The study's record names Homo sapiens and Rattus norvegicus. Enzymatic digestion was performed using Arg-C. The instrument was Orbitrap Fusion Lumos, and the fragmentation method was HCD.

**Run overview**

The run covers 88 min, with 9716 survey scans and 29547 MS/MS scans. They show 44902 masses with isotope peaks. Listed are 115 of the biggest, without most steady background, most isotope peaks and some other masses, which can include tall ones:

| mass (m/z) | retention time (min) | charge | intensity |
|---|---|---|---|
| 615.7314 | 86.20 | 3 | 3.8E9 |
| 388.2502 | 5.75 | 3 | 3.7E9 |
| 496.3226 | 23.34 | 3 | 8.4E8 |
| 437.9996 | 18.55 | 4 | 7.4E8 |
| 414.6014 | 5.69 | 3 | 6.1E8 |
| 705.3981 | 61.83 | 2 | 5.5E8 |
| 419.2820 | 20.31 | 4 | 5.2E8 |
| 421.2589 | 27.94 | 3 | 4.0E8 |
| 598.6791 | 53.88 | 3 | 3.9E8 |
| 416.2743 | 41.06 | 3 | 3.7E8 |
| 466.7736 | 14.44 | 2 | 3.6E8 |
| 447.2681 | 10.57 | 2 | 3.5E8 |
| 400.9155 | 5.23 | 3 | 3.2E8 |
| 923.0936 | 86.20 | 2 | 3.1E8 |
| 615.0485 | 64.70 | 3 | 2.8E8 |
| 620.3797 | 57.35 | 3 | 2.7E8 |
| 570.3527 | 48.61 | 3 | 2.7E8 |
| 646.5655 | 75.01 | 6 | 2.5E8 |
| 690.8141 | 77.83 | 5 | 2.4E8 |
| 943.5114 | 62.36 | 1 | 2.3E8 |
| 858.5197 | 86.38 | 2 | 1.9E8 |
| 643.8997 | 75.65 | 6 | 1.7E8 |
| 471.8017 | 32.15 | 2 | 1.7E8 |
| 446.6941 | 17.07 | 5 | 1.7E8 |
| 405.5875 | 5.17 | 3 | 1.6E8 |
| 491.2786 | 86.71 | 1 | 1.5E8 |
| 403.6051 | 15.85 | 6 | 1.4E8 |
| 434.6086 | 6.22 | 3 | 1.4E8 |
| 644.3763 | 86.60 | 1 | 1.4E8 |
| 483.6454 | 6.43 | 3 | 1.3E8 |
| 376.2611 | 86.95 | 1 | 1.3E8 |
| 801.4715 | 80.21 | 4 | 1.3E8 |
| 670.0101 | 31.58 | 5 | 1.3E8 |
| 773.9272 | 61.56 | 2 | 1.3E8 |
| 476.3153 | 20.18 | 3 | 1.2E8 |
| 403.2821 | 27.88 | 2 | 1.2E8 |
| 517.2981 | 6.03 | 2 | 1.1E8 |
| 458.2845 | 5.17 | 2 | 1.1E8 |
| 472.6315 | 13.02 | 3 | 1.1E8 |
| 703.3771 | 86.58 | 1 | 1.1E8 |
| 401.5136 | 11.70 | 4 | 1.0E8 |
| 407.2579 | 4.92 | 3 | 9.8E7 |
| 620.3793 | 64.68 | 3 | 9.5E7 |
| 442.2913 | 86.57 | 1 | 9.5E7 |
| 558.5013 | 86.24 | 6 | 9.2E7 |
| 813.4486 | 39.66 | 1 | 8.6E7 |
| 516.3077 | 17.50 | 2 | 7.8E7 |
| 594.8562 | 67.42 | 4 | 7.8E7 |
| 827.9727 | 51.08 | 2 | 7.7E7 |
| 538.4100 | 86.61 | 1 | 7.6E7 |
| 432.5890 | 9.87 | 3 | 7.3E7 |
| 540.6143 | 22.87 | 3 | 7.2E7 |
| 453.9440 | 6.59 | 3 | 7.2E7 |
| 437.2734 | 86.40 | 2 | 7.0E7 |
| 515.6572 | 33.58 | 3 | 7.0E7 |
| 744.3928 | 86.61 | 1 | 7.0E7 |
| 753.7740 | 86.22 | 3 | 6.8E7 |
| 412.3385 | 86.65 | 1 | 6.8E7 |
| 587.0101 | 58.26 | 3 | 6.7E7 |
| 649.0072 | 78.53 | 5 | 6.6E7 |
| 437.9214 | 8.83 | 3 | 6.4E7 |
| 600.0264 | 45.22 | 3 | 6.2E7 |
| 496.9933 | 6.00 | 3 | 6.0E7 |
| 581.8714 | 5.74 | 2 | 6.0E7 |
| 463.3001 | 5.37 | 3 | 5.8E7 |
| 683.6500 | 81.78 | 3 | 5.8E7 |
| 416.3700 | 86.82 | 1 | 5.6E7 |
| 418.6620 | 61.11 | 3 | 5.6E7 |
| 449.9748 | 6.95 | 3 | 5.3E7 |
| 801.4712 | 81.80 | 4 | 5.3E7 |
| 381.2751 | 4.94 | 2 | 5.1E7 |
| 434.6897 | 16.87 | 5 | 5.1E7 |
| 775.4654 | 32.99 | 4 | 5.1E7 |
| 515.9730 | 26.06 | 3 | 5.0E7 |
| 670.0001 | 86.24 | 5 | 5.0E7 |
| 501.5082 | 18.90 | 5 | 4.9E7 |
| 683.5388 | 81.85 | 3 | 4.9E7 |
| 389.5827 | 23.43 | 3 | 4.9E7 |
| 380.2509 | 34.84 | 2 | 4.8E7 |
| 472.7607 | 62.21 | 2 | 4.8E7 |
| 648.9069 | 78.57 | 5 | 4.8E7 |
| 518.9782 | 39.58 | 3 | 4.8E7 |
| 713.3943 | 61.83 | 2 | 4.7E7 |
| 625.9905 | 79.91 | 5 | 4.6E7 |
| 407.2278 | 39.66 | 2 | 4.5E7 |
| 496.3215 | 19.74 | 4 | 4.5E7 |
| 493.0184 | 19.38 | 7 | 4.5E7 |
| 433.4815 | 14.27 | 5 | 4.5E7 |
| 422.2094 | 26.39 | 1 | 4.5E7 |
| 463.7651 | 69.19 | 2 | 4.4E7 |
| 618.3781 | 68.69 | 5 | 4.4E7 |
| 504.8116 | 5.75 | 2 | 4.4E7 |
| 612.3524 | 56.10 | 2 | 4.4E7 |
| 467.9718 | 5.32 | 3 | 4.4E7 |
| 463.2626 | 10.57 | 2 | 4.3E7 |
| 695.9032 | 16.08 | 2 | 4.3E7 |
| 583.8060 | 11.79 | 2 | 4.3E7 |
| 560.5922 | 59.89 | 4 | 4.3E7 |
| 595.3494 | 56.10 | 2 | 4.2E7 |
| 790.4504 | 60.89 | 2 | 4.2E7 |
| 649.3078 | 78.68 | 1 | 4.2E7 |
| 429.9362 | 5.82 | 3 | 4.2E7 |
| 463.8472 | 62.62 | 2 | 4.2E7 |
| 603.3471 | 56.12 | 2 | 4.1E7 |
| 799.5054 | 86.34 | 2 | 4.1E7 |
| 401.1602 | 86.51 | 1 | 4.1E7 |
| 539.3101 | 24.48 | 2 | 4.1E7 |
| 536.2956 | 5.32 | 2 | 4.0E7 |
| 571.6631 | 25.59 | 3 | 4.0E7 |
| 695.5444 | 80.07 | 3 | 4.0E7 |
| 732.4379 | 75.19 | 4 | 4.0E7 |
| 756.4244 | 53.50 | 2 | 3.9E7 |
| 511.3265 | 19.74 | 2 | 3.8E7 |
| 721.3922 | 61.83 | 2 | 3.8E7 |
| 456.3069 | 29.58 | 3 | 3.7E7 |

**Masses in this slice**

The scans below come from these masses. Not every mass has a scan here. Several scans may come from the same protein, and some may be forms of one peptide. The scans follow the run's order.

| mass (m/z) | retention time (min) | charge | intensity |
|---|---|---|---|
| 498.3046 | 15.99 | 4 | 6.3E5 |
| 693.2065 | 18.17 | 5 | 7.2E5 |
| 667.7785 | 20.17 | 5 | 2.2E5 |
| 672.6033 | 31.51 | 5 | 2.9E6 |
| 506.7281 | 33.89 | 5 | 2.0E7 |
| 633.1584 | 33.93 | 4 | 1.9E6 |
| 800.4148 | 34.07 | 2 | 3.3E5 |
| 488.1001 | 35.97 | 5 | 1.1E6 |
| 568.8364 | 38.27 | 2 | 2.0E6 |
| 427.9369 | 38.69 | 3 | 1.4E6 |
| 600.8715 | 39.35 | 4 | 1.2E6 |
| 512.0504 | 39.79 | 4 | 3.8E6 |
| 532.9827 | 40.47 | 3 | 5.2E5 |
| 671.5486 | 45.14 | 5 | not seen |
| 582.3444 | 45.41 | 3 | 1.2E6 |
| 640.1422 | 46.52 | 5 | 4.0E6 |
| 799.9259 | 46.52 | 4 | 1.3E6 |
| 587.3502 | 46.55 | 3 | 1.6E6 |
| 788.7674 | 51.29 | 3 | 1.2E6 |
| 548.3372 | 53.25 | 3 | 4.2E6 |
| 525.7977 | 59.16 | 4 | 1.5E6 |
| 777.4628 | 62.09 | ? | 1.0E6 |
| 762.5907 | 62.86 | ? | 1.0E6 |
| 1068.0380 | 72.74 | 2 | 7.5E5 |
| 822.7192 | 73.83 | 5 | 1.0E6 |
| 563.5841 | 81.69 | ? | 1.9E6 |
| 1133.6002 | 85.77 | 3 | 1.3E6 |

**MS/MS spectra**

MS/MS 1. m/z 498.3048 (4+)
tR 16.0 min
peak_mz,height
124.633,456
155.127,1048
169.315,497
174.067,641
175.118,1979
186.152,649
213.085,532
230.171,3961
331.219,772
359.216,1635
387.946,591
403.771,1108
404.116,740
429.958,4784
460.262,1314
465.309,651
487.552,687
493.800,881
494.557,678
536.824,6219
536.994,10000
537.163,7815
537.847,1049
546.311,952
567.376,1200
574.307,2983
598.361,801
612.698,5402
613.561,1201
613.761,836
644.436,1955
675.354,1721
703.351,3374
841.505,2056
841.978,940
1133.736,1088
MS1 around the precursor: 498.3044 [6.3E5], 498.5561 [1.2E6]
Peak assignments: [(175.118, "y1 +R"), (644.436, "y7²⁺"), (429.958, "y7³⁺"), (359.216, "b1 +[TMT6plex]-E"), (460.262, "b2 +T"), (574.307, "b3 +N"), (703.351, "b4 +E"), (331.219, "a1"), (546.311, "a3"), (675.354, "a4"), (493.800, "parent-H2O⁴⁺"), (230.171, "cleaved tag")]
Peptide call: [TMT6plex]-ETNEPVK[TMT6plex]TK[TMT6plex]TR
Assignment confidence: 98%
Alternative assignments: none found

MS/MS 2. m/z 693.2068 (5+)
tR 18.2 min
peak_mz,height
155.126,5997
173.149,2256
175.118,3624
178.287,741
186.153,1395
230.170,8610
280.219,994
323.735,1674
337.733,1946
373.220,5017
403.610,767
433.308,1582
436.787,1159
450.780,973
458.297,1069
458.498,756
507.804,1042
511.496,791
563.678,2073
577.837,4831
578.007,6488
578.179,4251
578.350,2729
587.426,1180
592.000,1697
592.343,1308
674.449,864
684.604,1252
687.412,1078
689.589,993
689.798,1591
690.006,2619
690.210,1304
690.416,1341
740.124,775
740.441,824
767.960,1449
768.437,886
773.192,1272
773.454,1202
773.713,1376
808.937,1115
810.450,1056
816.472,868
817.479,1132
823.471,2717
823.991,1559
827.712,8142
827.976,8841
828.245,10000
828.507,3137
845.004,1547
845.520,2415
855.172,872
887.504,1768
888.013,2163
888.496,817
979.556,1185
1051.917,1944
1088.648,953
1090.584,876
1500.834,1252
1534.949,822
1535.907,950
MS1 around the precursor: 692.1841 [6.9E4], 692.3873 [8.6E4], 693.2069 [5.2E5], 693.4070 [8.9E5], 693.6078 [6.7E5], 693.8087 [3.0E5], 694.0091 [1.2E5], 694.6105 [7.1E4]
Peak assignments: [(175.118, "y1 +R"), (373.220, "y3 +PT"), (845.004, "y11²⁺"), (563.678, "y11³⁺"), (587.426, "b1 +[TMT6plex]-K[TMT6plex]"), (674.449, "b2 +S"), (337.733, "b2²⁺"), (450.780, "b4²⁺ +PE"), (507.804, "b5²⁺ +N"), (887.504, "b10²⁺"), (592.000, "b10³⁺"), (689.798, "parent-NH3⁵⁺"), (230.170, "cleaved tag"), (888.013, "b10²⁺+i")]
Peptide call: [TMT6plex]-K[TMT6plex]SPENTEGK[TMT6plex]DGSK[TMT6plex]VTK[TMT6plex]QEPTR
Assignment confidence: 90%
Alternative assignments: none found

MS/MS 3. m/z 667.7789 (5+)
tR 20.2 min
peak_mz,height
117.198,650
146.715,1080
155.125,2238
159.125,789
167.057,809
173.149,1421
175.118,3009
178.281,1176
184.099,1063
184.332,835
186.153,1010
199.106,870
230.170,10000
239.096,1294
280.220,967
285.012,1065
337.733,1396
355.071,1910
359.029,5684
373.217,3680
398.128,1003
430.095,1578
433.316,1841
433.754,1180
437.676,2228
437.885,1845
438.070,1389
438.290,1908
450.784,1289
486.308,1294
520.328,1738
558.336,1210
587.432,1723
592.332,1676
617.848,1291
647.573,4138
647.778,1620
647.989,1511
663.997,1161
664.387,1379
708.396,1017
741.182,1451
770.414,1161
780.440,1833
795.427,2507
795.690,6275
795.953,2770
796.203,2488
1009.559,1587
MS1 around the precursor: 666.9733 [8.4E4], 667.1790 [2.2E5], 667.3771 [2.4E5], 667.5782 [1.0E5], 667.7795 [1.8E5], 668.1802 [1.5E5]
Peak assignments: [(175.118, "y1 +R"), (373.217, "y3 +PT"), (708.396, "y9²⁺"), (780.440, "y11²⁺ +GS"), (587.432, "b1 +[TMT6plex]-K[TMT6plex]"), (337.733, "b2²⁺ +S"), (450.784, "b4²⁺ +PE"), (558.336, "b6²⁺ +NT"), (230.170, "cleaved tag")]
Peptide call: [TMT6plex]-K[TMT6plex]SPENTEGK[TMT6plex]DGSK[Succinyl]VTK[TMT6plex]QEPTR selected as M+2
Assignment confidence: 40%
Alternative assignments: none found

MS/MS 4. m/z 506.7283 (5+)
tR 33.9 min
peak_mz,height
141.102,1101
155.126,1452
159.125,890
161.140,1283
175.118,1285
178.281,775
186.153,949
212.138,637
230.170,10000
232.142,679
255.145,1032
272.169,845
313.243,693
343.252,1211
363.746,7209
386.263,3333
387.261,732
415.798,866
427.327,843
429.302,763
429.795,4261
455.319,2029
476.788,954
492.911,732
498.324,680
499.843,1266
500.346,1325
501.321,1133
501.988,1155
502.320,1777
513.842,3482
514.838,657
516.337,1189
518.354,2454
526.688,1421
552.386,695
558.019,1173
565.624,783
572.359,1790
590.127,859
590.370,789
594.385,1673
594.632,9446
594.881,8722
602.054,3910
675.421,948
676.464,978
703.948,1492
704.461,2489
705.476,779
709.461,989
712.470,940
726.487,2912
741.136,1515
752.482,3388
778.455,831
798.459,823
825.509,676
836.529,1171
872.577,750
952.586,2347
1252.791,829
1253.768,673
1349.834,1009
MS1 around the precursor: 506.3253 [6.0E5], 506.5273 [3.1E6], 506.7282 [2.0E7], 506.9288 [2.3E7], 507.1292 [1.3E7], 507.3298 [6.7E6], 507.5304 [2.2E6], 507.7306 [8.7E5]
Peak assignments: [(175.118, "y1 +R"), (272.169, "y2 +P"), (726.487, "y4 +PK[TMT6plex]"), (363.746, "y4²⁺"), (952.586, "y6 +PE"), (476.788, "y6²⁺"), (703.948, "y8²⁺ +PK[TMT6plex]"), (752.482, "y9²⁺ +P"), (501.988, "y9³⁺"), (836.529, "y11²⁺ +PA"), (558.019, "y11³⁺"), (343.252, "b1 +[TMT6plex]-L"), (501.321, "b3 +SA"), (429.795, "b4²⁺ +K[TMT6plex]"), (513.842, "b6²⁺ +PA"), (526.688, "b9³⁺ +PPK[TMT6plex]"), (602.054, "b11³⁺ +PE"), (255.145, "y2-NH3"), (709.461, "y4-NH3"), (498.324, "SAK[TMT6plex]-H2O internal"), (516.337, "SAK[TMT6plex] internal"), (230.170, "cleaved tag"), (502.320, "y9³⁺+i")]
Peptide call: [TMT6plex]-LSAK[TMT6plex]PAPPK[TMT6plex]PEPK[TMT6plex]PR
Assignment confidence: 98%
Alternative assignments: none found

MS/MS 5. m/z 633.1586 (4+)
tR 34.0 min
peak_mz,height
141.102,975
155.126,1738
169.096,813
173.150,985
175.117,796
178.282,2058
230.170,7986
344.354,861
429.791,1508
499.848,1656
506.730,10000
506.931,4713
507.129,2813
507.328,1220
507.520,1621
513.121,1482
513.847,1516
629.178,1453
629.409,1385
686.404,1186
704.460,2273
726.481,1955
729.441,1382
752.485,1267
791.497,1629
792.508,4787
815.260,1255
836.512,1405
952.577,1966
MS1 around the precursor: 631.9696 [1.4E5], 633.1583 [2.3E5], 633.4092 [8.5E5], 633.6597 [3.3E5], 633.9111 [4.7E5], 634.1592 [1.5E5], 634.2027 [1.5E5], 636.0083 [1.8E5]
The same neutral mass as scan 4, at another charge and at about the same time. Recurring here: that scan's b4²⁺, b6²⁺, y1, y4, y6, y9²⁺ and y11²⁺.
Peak assignments: [(175.117, "y1 +R"), (726.481, "y4 +PK[TMT6plex]P"), (952.577, "y6 +PE"), (752.485, "y9²⁺ +PPK[TMT6plex]"), (836.512, "y11²⁺ +PA"), (429.791, "b4²⁺"), (513.847, "b6²⁺ +PA"), (230.170, "cleaved tag")]
Peptide call: [TMT6plex]-LSAK[TMT6plex]PAPPK[TMT6plex]PEPK[TMT6plex]PR
Assignment confidence: 85%
Alternative assignments: none found

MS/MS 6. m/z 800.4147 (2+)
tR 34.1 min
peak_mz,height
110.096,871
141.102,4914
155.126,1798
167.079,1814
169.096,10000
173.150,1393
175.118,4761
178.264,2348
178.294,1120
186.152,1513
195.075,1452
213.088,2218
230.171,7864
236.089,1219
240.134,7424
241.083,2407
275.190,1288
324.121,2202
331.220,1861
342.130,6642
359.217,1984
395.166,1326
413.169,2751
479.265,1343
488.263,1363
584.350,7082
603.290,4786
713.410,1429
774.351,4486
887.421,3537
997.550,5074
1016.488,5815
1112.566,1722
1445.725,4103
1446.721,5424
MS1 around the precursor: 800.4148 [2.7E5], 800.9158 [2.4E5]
Peak assignments: [(175.118, "y1 +R"), (584.350, "y6"), (713.410, "y7 +E"), (997.550, "y11"), (1112.566, "y12 +D"), (359.217, "b1 +[TMT6plex]-E"), (488.263, "b2 +E"), (603.290, "b3 +D"), (774.351, "b6 +GGG"), (887.421, "b7 +L"), (1016.488, "b8 +E"), (331.220, "a1"), (240.134, "PAA internal"), (230.171, "cleaved tag")]
Peptide call: [TMT6plex]-EEDGGGLEPAAVAR
Assignment confidence: 99%
Alternative assignments: none found

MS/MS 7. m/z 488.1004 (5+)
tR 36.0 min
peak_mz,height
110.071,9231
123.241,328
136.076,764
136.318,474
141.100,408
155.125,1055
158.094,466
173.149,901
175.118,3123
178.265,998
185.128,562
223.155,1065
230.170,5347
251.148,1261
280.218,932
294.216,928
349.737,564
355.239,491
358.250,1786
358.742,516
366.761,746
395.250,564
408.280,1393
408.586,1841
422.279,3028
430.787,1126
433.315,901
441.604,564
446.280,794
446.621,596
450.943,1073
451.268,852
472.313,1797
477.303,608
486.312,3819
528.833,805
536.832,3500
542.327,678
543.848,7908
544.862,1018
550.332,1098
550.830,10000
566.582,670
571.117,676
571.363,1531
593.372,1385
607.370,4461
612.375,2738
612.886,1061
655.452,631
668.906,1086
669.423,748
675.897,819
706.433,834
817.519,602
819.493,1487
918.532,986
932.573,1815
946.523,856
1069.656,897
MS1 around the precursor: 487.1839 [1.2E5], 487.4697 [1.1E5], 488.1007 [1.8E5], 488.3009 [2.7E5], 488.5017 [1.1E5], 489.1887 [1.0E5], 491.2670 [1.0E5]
Peak assignments: [(175.118, "y1 +R"), (395.250, "y4²⁺ +K[TMT6plex]QE"), (543.848, "y7²⁺ +LAL"), (612.375, "y8²⁺ +H"), (408.586, "y8³⁺"), (668.906, "y9²⁺ +L"), (446.280, "y9³⁺"), (294.216, "b1²⁺ +[TMT6plex]-K[TMT6plex]"), (358.250, "b2²⁺ +Q"), (422.279, "b3²⁺ +Q"), (486.312, "b4²⁺ +Q"), (550.830, "b5²⁺ +E"), (607.370, "b6²⁺ +L"), (675.897, "b7²⁺ +H"), (450.943, "b7³⁺"), (158.094, "y1-NH3"), (1069.656, "y7-NH3"), (349.737, "b2-NH3²⁺"), (477.303, "b4-H2O²⁺"), (185.128, "LA internal"), (110.071, "H immonium"), (230.170, "cleaved tag")]
Peptide call: [TMT6plex]-K[TMT6plex]QQQELHLALK[TMT6plex]QER
Assignment confidence: 99%
Alternative assignments: none found

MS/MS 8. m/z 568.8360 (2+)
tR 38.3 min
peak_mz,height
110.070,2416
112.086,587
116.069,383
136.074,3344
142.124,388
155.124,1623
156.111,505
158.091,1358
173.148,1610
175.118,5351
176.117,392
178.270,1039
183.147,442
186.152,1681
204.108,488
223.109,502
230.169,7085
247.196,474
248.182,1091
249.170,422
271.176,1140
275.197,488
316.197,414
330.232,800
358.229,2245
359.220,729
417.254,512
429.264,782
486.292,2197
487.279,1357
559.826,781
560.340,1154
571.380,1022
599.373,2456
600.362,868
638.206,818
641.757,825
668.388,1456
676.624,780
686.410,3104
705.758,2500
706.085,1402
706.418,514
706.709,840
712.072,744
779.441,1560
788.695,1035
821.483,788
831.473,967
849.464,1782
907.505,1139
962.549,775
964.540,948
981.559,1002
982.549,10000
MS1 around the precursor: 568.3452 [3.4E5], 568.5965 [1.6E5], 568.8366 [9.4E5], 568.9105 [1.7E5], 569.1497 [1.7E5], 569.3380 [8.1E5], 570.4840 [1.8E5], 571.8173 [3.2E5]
Peak assignments: [(175.118, "y1 +R"), (779.441, "y7"), (358.229, "b1 +[TMT6plex]-Q"), (429.264, "b2 +A"), (486.292, "b3 +G"), (599.373, "b4 +L"), (686.410, "b5 +S"), (849.464, "b6 +Y"), (962.549, "b7 +I"), (158.091, "y1-NH3"), (271.176, "y2-NH3"), (668.388, "b5-H2O"), (330.232, "a1"), (571.380, "a4"), (559.826, "parent-H2O²⁺"), (112.086, "R-NH3 immonium"), (136.074, "Y immonium"), (230.169, "cleaved tag")]
Peptide call: [TMT6plex]-QAGLSYIR
Assignment confidence: 99%
Alternative assignments: none found

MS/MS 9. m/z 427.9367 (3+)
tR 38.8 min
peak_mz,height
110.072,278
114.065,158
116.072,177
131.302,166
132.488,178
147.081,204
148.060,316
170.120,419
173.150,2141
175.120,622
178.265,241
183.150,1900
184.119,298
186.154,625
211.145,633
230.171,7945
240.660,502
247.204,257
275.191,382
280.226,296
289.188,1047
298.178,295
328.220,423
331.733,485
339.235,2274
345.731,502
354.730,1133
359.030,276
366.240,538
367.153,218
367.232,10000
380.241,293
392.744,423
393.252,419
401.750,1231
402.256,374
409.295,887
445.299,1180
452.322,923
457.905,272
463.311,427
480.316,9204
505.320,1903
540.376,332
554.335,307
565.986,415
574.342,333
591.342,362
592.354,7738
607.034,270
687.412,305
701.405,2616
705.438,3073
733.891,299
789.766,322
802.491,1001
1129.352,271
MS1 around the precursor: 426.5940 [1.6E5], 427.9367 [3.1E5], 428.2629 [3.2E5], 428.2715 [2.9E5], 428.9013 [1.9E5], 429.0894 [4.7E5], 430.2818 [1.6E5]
Peak assignments: [(148.060, "y1 +E"), (505.320, "y2 +K[TMT6plex]"), (592.354, "y3 +S"), (705.438, "y4 +L"), (802.491, "y5 +P"), (401.750, "y5²⁺"), (367.232, "b1 +[TMT6plex]-H"), (184.119, "b1²⁺"), (480.316, "b2 +L"), (240.660, "b2²⁺"), (289.188, "b3²⁺ +P"), (345.731, "b4²⁺ +L"), (574.342, "y3-H2O"), (392.744, "y5-H2O²⁺"), (380.241, "b5-H2O²⁺"), (339.235, "a1"), (452.322, "a2"), (183.150, "LP-CO internal"), (211.145, "LP internal"), (298.178, "PLS internal"), (445.299, "SK[TMT6plex] internal"), (110.072, "H immonium"), (230.171, "cleaved tag")]
Peptide call: [TMT6plex]-HLPLSK[TMT6plex]E
Assignment confidence: 99%
Alternative assignments: none found

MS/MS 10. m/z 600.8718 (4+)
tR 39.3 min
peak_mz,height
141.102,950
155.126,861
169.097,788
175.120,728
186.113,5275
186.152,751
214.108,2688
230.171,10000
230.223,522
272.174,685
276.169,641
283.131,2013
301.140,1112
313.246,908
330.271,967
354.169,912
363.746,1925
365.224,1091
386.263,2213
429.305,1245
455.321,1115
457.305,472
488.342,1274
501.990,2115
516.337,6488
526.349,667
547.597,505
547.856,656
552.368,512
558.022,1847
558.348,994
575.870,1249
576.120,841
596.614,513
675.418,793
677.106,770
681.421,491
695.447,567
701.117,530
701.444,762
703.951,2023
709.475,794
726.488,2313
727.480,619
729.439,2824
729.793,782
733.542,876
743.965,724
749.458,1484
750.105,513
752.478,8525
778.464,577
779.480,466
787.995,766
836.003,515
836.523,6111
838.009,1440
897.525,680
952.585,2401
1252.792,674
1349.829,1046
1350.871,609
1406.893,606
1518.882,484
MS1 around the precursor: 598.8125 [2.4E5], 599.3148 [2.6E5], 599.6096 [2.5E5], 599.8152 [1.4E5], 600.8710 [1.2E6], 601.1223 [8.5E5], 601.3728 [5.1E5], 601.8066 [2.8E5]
Relative to scan 4, the neutral mass is about 129.15 Da lighter. Recurring here: that scan's y4, y4²⁺, y6, y8²⁺, y9²⁺, y9³⁺, y11²⁺ and y11³⁺. Shifted by that mass, divided by the ion's charge: scan 4's b4²⁺ to 365.224.
Peak assignments: [(175.120, "y1 +R"), (272.174, "y2 +P"), (726.488, "y4 +PK[TMT6plex]"), (363.746, "y4²⁺"), (952.585, "y6 +PE"), (1406.893, "y8 +PK[TMT6plex]"), (703.951, "y8²⁺"), (752.478, "y9²⁺ +P"), (501.990, "y9³⁺"), (787.995, "y10²⁺ +A"), (836.523, "y11²⁺ +P"), (558.022, "y11³⁺"), (729.439, "b4"), (365.224, "b4²⁺"), (897.525, "b6 +PA"), (838.009, "b11²⁺"), (695.447, "y8-NH3²⁺"), (743.965, "y9-NH3²⁺"), (779.480, "y10-NH3²⁺"), (701.444, "a4"), (596.614, "parent-NH3⁴⁺"), (681.421, "PK[TMT6plex]PE internal"), (230.171, "cleaved tag")]
Peptide call: [TMT6plex]-LSAK[Succinyl]PAPPK[TMT6plex]PEPK[TMT6plex]PR
Assignment confidence: 80%
Alternative assignments: none found

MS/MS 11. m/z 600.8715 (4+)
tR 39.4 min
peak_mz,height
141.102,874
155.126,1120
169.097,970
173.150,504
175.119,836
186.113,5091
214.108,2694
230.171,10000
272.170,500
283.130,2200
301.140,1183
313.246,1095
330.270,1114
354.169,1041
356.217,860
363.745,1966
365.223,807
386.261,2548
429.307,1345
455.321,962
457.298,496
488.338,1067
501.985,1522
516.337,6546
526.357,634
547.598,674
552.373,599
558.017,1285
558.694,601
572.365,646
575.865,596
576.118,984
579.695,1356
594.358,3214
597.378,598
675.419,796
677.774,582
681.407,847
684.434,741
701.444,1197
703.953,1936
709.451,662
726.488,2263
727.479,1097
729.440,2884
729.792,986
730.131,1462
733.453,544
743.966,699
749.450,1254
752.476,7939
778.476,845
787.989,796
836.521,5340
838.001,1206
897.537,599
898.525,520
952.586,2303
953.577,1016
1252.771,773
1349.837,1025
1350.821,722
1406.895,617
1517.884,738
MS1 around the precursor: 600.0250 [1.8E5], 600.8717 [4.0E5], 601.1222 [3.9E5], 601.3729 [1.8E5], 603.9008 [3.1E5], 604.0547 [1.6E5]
Compared with scan 4, the neutral mass is about 129.15 Da lighter. The peaks in common include scan 4's y4, y4²⁺, y6, y8²⁺, y9²⁺, y9³⁺, y11²⁺ and y11³⁺. Moved by the same mass, divided by the ion's charge: scan 4's b4²⁺ to 365.223.
Peak assignments: [(175.119, "y1 +R"), (272.170, "y2 +P"), (726.488, "y4 +PK[TMT6plex]"), (363.745, "y4²⁺"), (952.586, "y6 +PE"), (1406.895, "y8 +PK[TMT6plex]"), (703.953, "y8²⁺"), (752.476, "y9²⁺ +P"), (501.985, "y9³⁺"), (787.989, "y10²⁺ +A"), (836.521, "y11²⁺ +P"), (558.017, "y11³⁺"), (729.440, "b4"), (365.223, "b4²⁺"), (897.537, "b6 +PA"), (838.001, "b11²⁺"), (709.451, "y4-NH3"), (743.966, "y9-NH3²⁺"), (356.217, "b4-H2O²⁺"), (701.444, "a4"), (552.373, "PPK[TMT6plex] internal"), (230.171, "cleaved tag")]
Peptide call: [TMT6plex]-LSAK[Succinyl]PAPPK[TMT6plex]PEPK[TMT6plex]PR
Assignment confidence: 80%
Alternative assignments: none found

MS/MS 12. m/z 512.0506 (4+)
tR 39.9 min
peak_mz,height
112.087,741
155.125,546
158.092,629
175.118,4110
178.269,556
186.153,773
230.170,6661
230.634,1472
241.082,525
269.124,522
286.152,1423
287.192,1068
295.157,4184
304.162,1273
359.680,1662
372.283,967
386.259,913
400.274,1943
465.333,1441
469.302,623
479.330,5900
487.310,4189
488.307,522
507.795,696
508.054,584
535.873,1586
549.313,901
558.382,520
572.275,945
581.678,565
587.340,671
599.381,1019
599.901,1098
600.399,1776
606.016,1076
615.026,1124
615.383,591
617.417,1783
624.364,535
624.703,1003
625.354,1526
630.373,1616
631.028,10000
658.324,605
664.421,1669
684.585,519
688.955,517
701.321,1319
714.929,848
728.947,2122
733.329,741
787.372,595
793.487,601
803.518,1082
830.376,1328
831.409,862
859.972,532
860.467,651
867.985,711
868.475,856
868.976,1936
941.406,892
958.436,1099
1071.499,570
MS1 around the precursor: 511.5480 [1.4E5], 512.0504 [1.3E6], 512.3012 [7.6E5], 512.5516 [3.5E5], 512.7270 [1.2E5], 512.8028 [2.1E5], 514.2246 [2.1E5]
Peak assignments: [(175.118, "y1 +R"), (304.162, "y2 +E"), (230.634, "y3²⁺ +R"), (295.157, "y4²⁺ +E"), (359.680, "y5²⁺ +E"), (549.313, "y11³⁺"), (287.192, "b1 +[TMT6plex]-G"), (400.274, "b2 +I"), (487.310, "b3 +S"), (600.399, "b4 +I"), (479.330, "b5²⁺ +K[TMT6plex]"), (535.873, "b6²⁺ +L"), (599.901, "b7²⁺ +Q"), (664.421, "b8²⁺ +E"), (728.947, "b9²⁺ +E"), (624.364, "b12³⁺ +ERE"), (158.092, "y1-NH3"), (286.152, "y2-H2O"), (572.275, "y4-NH3"), (701.321, "y5-NH3"), (830.376, "y6-NH3"), (958.436, "y7-NH3"), (1071.499, "y8-NH3"), (469.302, "b3-H2O"), (372.283, "a2"), (507.795, "parent-NH3⁴⁺"), (558.382, "SIK[TMT6plex] internal"), (112.087, "R-NH3 immonium"), (230.170, "cleaved tag"), (624.703, "b12³⁺+i")]
Peptide call: [TMT6plex]-GISIK[TMT6plex]LQEEERER
Assignment confidence: 99%
Alternative assignments: none found

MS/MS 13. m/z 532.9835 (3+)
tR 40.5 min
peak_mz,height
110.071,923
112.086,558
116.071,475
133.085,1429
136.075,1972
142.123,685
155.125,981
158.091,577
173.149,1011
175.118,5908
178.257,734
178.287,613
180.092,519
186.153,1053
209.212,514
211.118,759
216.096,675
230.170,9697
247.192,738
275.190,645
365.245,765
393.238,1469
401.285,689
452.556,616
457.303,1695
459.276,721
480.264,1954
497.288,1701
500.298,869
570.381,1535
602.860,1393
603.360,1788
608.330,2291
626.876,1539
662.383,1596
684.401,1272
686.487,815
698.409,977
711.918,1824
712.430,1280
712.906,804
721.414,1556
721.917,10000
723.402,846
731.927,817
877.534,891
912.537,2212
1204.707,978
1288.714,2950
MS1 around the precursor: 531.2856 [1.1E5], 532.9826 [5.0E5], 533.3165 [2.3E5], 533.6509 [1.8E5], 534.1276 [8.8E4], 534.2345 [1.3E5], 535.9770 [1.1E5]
Peak assignments: [(175.118, "y1 +R"), (1204.707, "y9"), (602.860, "y9²⁺"), (393.238, "b1 +[+229.1629]-Y"), (480.264, "b2 +S"), (608.330, "b3 +Q"), (721.414, "b4 +I"), (662.383, "b8²⁺"), (711.918, "b9²⁺ +V"), (158.091, "y1-NH3"), (365.245, "a1"), (112.086, "R-NH3 immonium"), (136.075, "Y immonium"), (230.170, "cleaved tag"), (603.360, "y9²⁺+i")]
Peptide call: [+229.1629]-YSQICAK[+229.1629]AVR
Assignment confidence: 90%
Alternative assignments: none found

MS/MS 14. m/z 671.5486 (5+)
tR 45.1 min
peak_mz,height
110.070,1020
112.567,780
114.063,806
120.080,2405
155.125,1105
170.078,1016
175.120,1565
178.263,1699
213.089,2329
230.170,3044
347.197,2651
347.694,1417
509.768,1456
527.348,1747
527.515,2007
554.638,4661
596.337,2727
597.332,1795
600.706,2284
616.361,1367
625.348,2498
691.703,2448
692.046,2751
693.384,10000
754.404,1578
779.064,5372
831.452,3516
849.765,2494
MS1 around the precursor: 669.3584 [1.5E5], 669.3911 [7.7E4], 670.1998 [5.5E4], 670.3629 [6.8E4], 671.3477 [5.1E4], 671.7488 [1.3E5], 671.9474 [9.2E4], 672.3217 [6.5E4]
Peak assignments: [(175.120, "y1 +R"), (596.337, "y6"), (693.384, "y7 +P"), (347.197, "y7²⁺"), (509.768, "y10²⁺ +PDL"), (831.452, "b13²⁺"), (554.638, "b13³⁺"), (691.703, "b17³⁺"), (779.064, "b19³⁺ +FD"), (849.765, "b21³⁺ +PD"), (213.089, "PD internal"), (110.070, "H immonium"), (120.080, "F immonium"), (230.170, "cleaved tag")]
Peptide call: [TMT6plex]-ELRPQGSARPQPDPNAEFDPDLPGGGLHR selected as M+1
Assignment confidence: 90%
Alternative assignments: none found

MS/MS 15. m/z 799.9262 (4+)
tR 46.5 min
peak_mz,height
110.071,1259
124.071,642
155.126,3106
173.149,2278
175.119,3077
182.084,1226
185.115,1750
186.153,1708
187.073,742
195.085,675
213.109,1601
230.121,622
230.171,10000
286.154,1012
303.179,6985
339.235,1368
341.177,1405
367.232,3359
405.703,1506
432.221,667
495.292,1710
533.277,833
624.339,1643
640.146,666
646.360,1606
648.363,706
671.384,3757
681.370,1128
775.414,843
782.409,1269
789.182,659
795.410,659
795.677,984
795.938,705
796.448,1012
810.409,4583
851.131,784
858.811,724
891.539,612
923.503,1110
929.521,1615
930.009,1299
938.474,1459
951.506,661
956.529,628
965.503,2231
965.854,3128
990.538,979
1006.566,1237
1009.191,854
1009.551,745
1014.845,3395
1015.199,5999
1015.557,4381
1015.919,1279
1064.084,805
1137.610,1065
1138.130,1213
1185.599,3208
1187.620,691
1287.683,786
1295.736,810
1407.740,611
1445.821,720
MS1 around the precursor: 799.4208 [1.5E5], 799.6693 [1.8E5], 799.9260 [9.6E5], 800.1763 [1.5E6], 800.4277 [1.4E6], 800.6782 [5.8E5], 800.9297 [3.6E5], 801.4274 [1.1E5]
Peak assignments: [(175.119, "y1 +R"), (303.179, "y2 +Q"), (432.221, "y3 +E"), (533.277, "y4 +T"), (646.360, "y5 +I"), (775.414, "y6 +E"), (938.474, "y7 +Y"), (1295.736, "y8 +K[TMT6plex]"), (648.363, "y8²⁺"), (1006.566, "y12²⁺"), (671.384, "y12³⁺"), (1064.084, "y13²⁺ +D"), (1137.610, "y14²⁺ +F"), (796.448, "y15³⁺ +I"), (367.232, "b1 +[TMT6plex]-H"), (495.292, "b2 +Q"), (624.339, "b3 +E"), (681.370, "b4 +G"), (341.177, "b4²⁺"), (810.409, "b5 +E"), (405.703, "b5²⁺"), (923.503, "b6 +I"), (1185.599, "b8 +FD"), (951.506, "b12²⁺"), (851.131, "b15³⁺ +K[TMT6plex]YE"), (965.503, "b18³⁺ +ITE"), (286.154, "y2-NH3"), (1407.740, "y9-NH3"), (339.235, "a1"), (782.409, "a5"), (795.410, "parent-H2O⁴⁺"), (795.677, "parent-NH3⁴⁺"), (187.073, "EG internal"), (110.071, "H immonium"), (230.171, "cleaved tag")]
Peptide call: [TMT6plex]-HQEGEIFDTEK[TMT6plex]EK[TMT6plex]YEITEQR
Assignment confidence: 99%
Alternative assignments: none found

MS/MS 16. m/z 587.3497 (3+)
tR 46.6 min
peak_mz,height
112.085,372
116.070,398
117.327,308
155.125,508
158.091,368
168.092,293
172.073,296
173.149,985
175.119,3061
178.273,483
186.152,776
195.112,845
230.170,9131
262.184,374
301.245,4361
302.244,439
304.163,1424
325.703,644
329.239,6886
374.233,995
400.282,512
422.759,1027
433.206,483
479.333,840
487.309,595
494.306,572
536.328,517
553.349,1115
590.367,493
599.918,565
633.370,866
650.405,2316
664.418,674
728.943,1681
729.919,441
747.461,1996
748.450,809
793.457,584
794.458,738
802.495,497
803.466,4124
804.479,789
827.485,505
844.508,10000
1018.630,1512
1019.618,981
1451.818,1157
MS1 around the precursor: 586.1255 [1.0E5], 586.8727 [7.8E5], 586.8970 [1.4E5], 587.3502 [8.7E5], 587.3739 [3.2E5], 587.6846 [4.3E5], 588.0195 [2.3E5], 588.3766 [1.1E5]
Compared with scan 12, this peptide measures about 285.15 Da lighter. Shared peaks include scan 12's b2, b3, b5²⁺, b8²⁺, b9²⁺, y1 and y2.
Peak assignments: [(175.119, "y1 +R"), (304.163, "y2 +E"), (433.206, "y3 +E"), (400.282, "b2 +[TMT6plex]-GI"), (487.309, "b3 +S"), (479.333, "b5²⁺ +IK[TMT6plex]"), (664.418, "b8²⁺ +LQE"), (728.943, "b9²⁺ +E"), (793.457, "b10²⁺ +E"), (158.091, "y1-NH3"), (230.170, "cleaved tag")]
Peptide call: [TMT6plex]-GISIK[TMT6plex]LQEEER
Assignment confidence: 80%
Alternative assignments: none found

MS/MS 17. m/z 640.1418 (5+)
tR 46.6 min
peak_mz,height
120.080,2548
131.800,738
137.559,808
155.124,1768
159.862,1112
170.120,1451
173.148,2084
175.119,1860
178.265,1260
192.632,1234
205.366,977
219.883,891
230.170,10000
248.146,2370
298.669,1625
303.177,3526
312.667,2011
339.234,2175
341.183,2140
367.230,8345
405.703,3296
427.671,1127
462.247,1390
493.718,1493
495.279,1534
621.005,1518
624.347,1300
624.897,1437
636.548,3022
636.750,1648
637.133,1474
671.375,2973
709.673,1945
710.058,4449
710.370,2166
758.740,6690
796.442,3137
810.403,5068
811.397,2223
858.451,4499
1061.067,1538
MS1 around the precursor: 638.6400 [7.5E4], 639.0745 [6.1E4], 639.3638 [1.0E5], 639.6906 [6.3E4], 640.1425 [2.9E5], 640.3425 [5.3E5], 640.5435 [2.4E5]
The same neutral mass as scan 15, at another charge and at about the same time. Shared peaks include scan 15's b1, b4²⁺, b5, b5²⁺, y1, y2, y12³⁺ and y15³⁺.
Peak assignments: [(175.119, "y1 +R"), (303.177, "y2 +Q"), (671.375, "y12³⁺"), (758.740, "y14³⁺ +FD"), (796.442, "y15³⁺ +I"), (858.451, "y17³⁺ +GE"), (367.230, "b1 +[TMT6plex]-H"), (495.279, "b2 +Q"), (248.146, "b2²⁺"), (312.667, "b3²⁺ +E"), (341.183, "b4²⁺ +G"), (810.403, "b5 +E"), (405.703, "b5²⁺"), (462.247, "b6²⁺ +I"), (339.234, "a1"), (636.548, "parent-H2O⁵⁺"), (120.080, "F immonium"), (230.170, "cleaved tag"), (636.750, "parent-H2O⁵⁺+i")]
Peptide call: [TMT6plex]-HQEGEIFDTEK[TMT6plex]EK[TMT6plex]YEITEQR
Assignment confidence: 90%
Alternative assignments: none found

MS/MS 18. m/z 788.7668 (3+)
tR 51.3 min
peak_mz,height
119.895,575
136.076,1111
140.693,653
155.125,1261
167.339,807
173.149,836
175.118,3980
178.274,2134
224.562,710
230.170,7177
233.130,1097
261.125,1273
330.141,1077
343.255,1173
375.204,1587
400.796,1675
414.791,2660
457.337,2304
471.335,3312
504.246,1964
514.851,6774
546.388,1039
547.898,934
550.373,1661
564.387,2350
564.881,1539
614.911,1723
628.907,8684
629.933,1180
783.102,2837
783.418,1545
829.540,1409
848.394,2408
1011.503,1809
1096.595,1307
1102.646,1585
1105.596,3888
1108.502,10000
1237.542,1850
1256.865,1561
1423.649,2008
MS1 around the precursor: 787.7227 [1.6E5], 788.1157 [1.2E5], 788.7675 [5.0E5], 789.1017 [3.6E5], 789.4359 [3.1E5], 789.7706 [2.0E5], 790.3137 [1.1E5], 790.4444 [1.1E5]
Peak assignments: [(175.118, "y1 +R"), (375.204, "y3 +AE"), (504.246, "y4 +E"), (848.394, "y7 +SQE"), (1108.502, "y9 +PY"), (1237.542, "y10 +E"), (1423.649, "y12 +SV"), (343.255, "b1 +[TMT6plex]-L"), (414.791, "b3²⁺ +K[TMT6plex]Q"), (471.335, "b4²⁺ +L"), (514.851, "b5²⁺ +S"), (564.387, "b6²⁺ +V"), (628.907, "b7²⁺ +E"), (783.102, "parent-NH3³⁺"), (233.130, "PY-CO internal"), (261.125, "PY internal"), (136.076, "Y immonium"), (230.170, "cleaved tag")]
Peptide call: [TMT6plex]-LK[TMT6plex]QLSVEPYSQEEAER
Assignment confidence: 99%
Alternative assignments: none found

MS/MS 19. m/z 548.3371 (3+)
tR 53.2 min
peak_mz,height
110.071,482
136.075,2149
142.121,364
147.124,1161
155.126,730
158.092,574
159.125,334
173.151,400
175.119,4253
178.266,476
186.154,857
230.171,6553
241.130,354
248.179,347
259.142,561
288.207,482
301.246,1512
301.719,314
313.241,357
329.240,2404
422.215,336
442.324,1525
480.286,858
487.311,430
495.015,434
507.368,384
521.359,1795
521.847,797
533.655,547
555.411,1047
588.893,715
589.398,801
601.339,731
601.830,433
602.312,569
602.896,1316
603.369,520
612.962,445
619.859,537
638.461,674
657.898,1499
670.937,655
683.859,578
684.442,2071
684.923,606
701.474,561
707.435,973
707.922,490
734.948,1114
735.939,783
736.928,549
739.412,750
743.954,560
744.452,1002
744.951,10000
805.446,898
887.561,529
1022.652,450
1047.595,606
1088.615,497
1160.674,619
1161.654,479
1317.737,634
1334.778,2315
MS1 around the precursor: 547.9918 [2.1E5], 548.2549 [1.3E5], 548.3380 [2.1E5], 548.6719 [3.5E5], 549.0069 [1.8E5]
Peak assignments: [(175.119, "y1 +R"), (480.286, "y5²⁺"), (1088.615, "y6 +E"), (601.339, "y7²⁺ +I"), (329.240, "b1 +[TMT6plex]-V"), (442.324, "b2 +I"), (555.411, "b3 +I"), (684.442, "b4 +E"), (521.359, "b5²⁺ +K[TMT6plex]"), (602.896, "b6²⁺ +Y"), (734.948, "b8²⁺ +YT"), (158.092, "y1-NH3"), (259.142, "y2-NH3"), (301.246, "a1"), (136.075, "Y immonium"), (230.171, "cleaved tag")]
Peptide call: [TMT6plex]-VIIEK[TMT6plex]YYTR
Assignment confidence: 99%
Alternative assignments: none found

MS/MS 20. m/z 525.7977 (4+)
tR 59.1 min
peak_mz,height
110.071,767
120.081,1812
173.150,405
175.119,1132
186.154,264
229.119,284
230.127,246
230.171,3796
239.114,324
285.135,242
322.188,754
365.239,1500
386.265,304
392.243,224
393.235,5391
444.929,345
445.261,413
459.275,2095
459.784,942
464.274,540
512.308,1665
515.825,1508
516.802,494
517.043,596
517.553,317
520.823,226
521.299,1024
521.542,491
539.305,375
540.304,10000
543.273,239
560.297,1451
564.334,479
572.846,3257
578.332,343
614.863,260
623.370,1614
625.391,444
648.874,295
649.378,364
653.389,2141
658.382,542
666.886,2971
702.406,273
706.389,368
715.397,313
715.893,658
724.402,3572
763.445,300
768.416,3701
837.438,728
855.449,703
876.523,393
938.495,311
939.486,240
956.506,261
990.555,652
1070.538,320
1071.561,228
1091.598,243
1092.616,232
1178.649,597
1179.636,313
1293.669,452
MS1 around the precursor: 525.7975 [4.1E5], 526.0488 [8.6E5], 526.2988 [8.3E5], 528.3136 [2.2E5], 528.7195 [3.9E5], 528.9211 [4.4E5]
Peak assignments: [(175.119, "y1 +R"), (322.188, "y2 +F"), (230.127, "y3²⁺ +H"), (560.297, "y4 +T"), (515.825, "y6²⁺ +LK[TMT6plex]"), (572.846, "y7²⁺ +N"), (623.370, "y8²⁺ +T"), (666.886, "y9²⁺ +S"), (444.929, "y9³⁺"), (724.402, "y10²⁺ +D"), (393.235, "b1 +[TMT6plex]-Y"), (540.304, "b2 +F"), (653.389, "b3 +I"), (768.416, "b4 +D"), (855.449, "b5 +S"), (956.506, "b6 +T"), (1070.538, "b7 +N"), (543.273, "y4-NH3"), (564.334, "y7-NH3²⁺"), (614.863, "y8-NH3²⁺"), (715.397, "y10-H2O²⁺"), (715.893, "y10-NH3²⁺"), (837.438, "b5-H2O"), (938.495, "b6-H2O"), (365.239, "a1"), (512.308, "a2"), (625.391, "a3"), (521.299, "parent-H2O⁴⁺"), (521.542, "parent-NH3⁴⁺"), (229.119, "ID internal"), (239.114, "TH internal"), (285.135, "HF internal"), (110.071, "H immonium"), (120.081, "F immonium"), (230.171, "cleaved tag"), (445.261, "y9³⁺+i")]
Peptide call: [TMT6plex]-YFIDSTNLK[TMT6plex]THFR
Assignment confidence: 99%
Alternative assignments: none found

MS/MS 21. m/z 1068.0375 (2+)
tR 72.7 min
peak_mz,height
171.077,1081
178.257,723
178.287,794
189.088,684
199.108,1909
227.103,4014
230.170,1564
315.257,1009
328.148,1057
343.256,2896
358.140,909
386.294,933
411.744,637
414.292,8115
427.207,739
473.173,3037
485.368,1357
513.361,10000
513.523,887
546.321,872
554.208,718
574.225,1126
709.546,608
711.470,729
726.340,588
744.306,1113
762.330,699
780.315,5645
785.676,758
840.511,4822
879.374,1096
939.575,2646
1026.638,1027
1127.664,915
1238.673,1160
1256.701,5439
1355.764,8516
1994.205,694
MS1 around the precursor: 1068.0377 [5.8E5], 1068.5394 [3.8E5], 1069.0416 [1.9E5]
Peak assignments: [(554.208, "y5"), (780.315, "y7 +PE"), (879.374, "y8 +V"), (343.256, "b1 +[TMT6plex]-L"), (414.292, "b2 +A"), (513.361, "b3 +V"), (711.470, "b5 +PT"), (840.511, "b6 +E"), (939.575, "b7 +V"), (1127.664, "b9 +ST"), (1256.701, "b10 +E"), (1355.764, "b11 +V"), (189.088, "y2-H2O"), (1238.673, "b10-H2O"), (315.257, "a1"), (386.294, "a2"), (485.368, "a3"), (199.108, "PT internal"), (227.103, "PE internal"), (473.173, "PEMD internal"), (230.170, "cleaved tag")]
Peptide call: [TMT6plex]-LAVPTEVSTEVPEMDTST
Assignment confidence: 99%
Alternative assignments: none found

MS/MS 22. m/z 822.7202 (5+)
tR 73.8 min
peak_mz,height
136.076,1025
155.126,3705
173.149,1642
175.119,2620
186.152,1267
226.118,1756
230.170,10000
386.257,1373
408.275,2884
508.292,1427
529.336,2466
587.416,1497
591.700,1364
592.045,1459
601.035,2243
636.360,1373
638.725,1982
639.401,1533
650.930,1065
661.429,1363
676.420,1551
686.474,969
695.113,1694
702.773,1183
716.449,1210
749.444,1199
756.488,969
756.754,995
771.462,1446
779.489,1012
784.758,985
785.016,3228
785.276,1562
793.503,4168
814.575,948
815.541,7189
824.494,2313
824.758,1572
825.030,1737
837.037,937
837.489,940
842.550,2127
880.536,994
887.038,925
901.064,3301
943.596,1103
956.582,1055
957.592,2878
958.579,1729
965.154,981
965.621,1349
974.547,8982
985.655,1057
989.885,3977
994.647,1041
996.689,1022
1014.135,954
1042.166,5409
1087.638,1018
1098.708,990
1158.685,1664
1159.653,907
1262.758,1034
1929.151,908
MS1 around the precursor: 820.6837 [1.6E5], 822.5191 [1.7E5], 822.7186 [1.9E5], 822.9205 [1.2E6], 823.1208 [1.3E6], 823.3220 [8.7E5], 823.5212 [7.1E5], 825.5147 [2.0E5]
Peak assignments: [(175.119, "y1 +R"), (508.292, "y4 +GYL"), (749.444, "y6 +LQ"), (974.547, "y8 +PQ"), (1087.638, "y9 +I"), (1158.685, "y10 +A"), (1042.166, "y14²⁺"), (695.113, "y14³⁺"), (1098.708, "y15²⁺ +L"), (880.536, "y19³⁺"), (815.541, "b3 +[TMT6plex]-K[TMT6plex]ID"), (408.275, "b3²⁺"), (943.596, "b4 +Q"), (650.930, "b5²⁺ +K[TMT6plex]"), (793.503, "b8²⁺ +AVD"), (529.336, "b8³⁺"), (601.035, "b10³⁺ +SQ"), (957.592, "b11²⁺ +I"), (638.725, "b11³⁺"), (1014.135, "b12²⁺ +L"), (676.420, "b12³⁺"), (226.118, "PQ internal"), (136.076, "Y immonium"), (230.170, "cleaved tag")]
Peptide call: [TMT6plex]-K[TMT6plex]IDQK[TMT6plex]AVDSQILPK[TMT6plex]IK[TMT6plex]AIPQLQGYLR
Assignment confidence: 99%
Alternative assignments: none found

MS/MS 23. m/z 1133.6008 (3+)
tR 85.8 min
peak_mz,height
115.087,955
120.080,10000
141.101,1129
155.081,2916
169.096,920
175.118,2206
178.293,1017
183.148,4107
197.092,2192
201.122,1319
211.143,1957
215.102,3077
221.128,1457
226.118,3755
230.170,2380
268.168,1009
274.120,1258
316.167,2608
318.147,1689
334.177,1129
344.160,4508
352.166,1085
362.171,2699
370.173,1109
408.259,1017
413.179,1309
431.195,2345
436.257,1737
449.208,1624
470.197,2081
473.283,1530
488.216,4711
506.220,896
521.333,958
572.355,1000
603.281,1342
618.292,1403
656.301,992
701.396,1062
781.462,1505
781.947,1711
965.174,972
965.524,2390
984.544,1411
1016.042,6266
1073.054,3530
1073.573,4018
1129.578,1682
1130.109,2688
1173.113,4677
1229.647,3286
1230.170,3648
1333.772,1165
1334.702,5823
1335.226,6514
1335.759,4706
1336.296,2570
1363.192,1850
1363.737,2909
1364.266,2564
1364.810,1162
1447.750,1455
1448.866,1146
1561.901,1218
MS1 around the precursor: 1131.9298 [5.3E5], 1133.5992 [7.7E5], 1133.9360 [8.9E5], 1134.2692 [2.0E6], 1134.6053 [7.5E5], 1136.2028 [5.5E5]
Peak assignments: [(175.118, "y1 +R"), (473.283, "y4 +AQV"), (572.355, "y5 +V"), (701.396, "y6 +E"), (1333.772, "y9 +FQK[TMT6plex]"), (1561.901, "y11 +VE"), (781.462, "y11²⁺"), (1016.042, "y15²⁺"), (1073.054, "y16²⁺ +N"), (1173.113, "y18²⁺ +SL"), (1229.647, "y19²⁺ +L"), (215.102, "b2 +[Acetyl]-AT"), (362.171, "b3 +F"), (449.208, "b4 +S"), (506.220, "b5 +G"), (603.281, "b6 +P"), (197.092, "b2-H2O"), (344.160, "b3-H2O"), (431.195, "b4-H2O"), (488.216, "b5-H2O"), (656.301, "b7-H2O"), (1447.750, "b15-H2O"), (334.177, "a3"), (141.101, "PA-CO internal"), (155.081, "GP internal"), (169.096, "PA internal"), (183.148, "PI-CO internal"), (201.122, "LS internal"), (211.143, "PI internal"), (226.118, "PQ internal"), (436.257, "PAGPI internal"), (120.080, "F immonium"), (230.170, "cleaved tag")]
Peptide call: [Acetyl]-ATFSGPAGPILSLNPQEDVEFQK[TMT6plex]EVAQVR
Assignment confidence: 99%
Alternative assignments: none found

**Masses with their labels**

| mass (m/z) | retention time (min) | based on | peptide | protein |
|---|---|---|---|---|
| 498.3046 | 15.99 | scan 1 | [TMT6plex]-ETNEPVK[TMT6plex]TK[TMT6plex]TR | XRCC6 |
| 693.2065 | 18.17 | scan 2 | [TMT6plex]-K[TMT6plex]SPENTEGK[TMT6plex]DGSK[TMT6plex]VTK[TMT6plex]QEPTR | HMGN3 |
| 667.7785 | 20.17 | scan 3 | [TMT6plex]-K[TMT6plex]SPENTEGK[TMT6plex]DGSK[Succinyl]VTK[TMT6plex]QEPTR selected as M+2 (only a guess) | HMGN3, if the peptide is right |
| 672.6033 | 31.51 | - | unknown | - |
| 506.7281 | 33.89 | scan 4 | [TMT6plex]-LSAK[TMT6plex]PAPPK[TMT6plex]PEPK[TMT6plex]PR | HMGN3 |
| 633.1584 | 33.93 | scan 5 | [TMT6plex]-LSAK[TMT6plex]PAPPK[TMT6plex]PEPK[TMT6plex]PR | HMGN3 |
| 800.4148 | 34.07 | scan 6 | [TMT6plex]-EEDGGGLEPAAVAR | RRP36 |
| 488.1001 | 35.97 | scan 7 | [TMT6plex]-K[TMT6plex]QQQELHLALK[TMT6plex]QER | RRP36 |
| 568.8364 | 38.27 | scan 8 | [TMT6plex]-QAGLSYIR | ATP5F1E (or a close relative) |
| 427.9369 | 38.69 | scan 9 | [TMT6plex]-HLPLSK[TMT6plex]E | RRP36 |
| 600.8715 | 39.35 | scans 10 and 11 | [TMT6plex]-LSAK[Succinyl]PAPPK[TMT6plex]PEPK[TMT6plex]PR (uncertain) | HMGN3, if the peptide is right |
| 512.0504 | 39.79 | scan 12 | [TMT6plex]-GISIK[TMT6plex]LQEEERER | RPS17 |
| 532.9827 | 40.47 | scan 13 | [+229.1629]-YSQICAK[+229.1629]AVR | ATP5F1E |
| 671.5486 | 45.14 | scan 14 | [TMT6plex]-ELRPQGSARPQPDPNAEFDPDLPGGGLHR selected as M+1 | ZNF593 |
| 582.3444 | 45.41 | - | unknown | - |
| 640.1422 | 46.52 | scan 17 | [TMT6plex]-HQEGEIFDTEK[TMT6plex]EK[TMT6plex]YEITEQR | RPL6 |
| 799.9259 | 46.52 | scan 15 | [TMT6plex]-HQEGEIFDTEK[TMT6plex]EK[TMT6plex]YEITEQR | RPL6 |
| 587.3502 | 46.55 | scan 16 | [TMT6plex]-GISIK[TMT6plex]LQEEER (uncertain) | RPS17, if the peptide is right |
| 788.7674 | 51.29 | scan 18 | [TMT6plex]-LK[TMT6plex]QLSVEPYSQEEAER | ZNF593 |
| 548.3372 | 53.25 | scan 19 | [TMT6plex]-VIIEK[TMT6plex]YYTR | RPS17 |
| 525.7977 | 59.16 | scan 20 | [TMT6plex]-YFIDSTNLK[TMT6plex]THFR | ZNF593 |
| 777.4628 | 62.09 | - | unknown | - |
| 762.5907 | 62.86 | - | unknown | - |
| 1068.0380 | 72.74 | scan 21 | [TMT6plex]-LAVPTEVSTEVPEMDTST | ZNF593 |
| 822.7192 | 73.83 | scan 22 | [TMT6plex]-K[TMT6plex]IDQK[TMT6plex]AVDSQILPK[TMT6plex]IK[TMT6plex]AIPQLQGYLR | RPL6 |
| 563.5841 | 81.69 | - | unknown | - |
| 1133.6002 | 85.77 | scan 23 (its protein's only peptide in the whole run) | [Acetyl]-ATFSGPAGPILSLNPQEDVEFQK[TMT6plex]EVAQVR | NIFK (rests on one peptide) |

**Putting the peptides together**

- Scans 2, 4 and 5: 2 peptides of High mobility group nucleosome-binding domain-containing protein 3 (HMGN3, Q15651, Homo sapiens). These scans cover residues 5-25 and 30-44 of its 99 residues. Scans 3, 10 and 11 may belong here too.
- Scans 6, 7 and 9: 3 peptides of Ribosomal RNA processing protein 36 homolog (RRP36, Q96EU6, Homo sapiens). These scans cover residues 26-39, 186-199 and 253-259 of its 259 residues.
- Scans 8 and 13: 2 peptides of ATP synthase F(1) complex subunit epsilon, mitochondrial (ATP5F1E, P56381, Homo sapiens). These scans cover residues 7-24 of its 51 residues. 1 of the peptides could also come from a close relative.
- Scans 12 and 19: 2 peptides of Small ribosomal subunit protein eS17 (RPS17, P08708, Homo sapiens). These scans cover residues 15-23 and 68-80 of its 135 residues. Scan 16 may belong here too.
- Scans 14, 18, 20 and 21: 4 peptides of Zinc finger protein 593 (ZNF593, O00488, Homo sapiens). These scans cover residues 34-62, 69-81, 89-104 and 117-134 of its 134 residues.
- Scans 15, 17 and 22: 2 peptides of Large ribosomal subunit protein eL6 (RPL6, Q02878, Homo sapiens). These scans cover residues 227-272 of its 288 residues.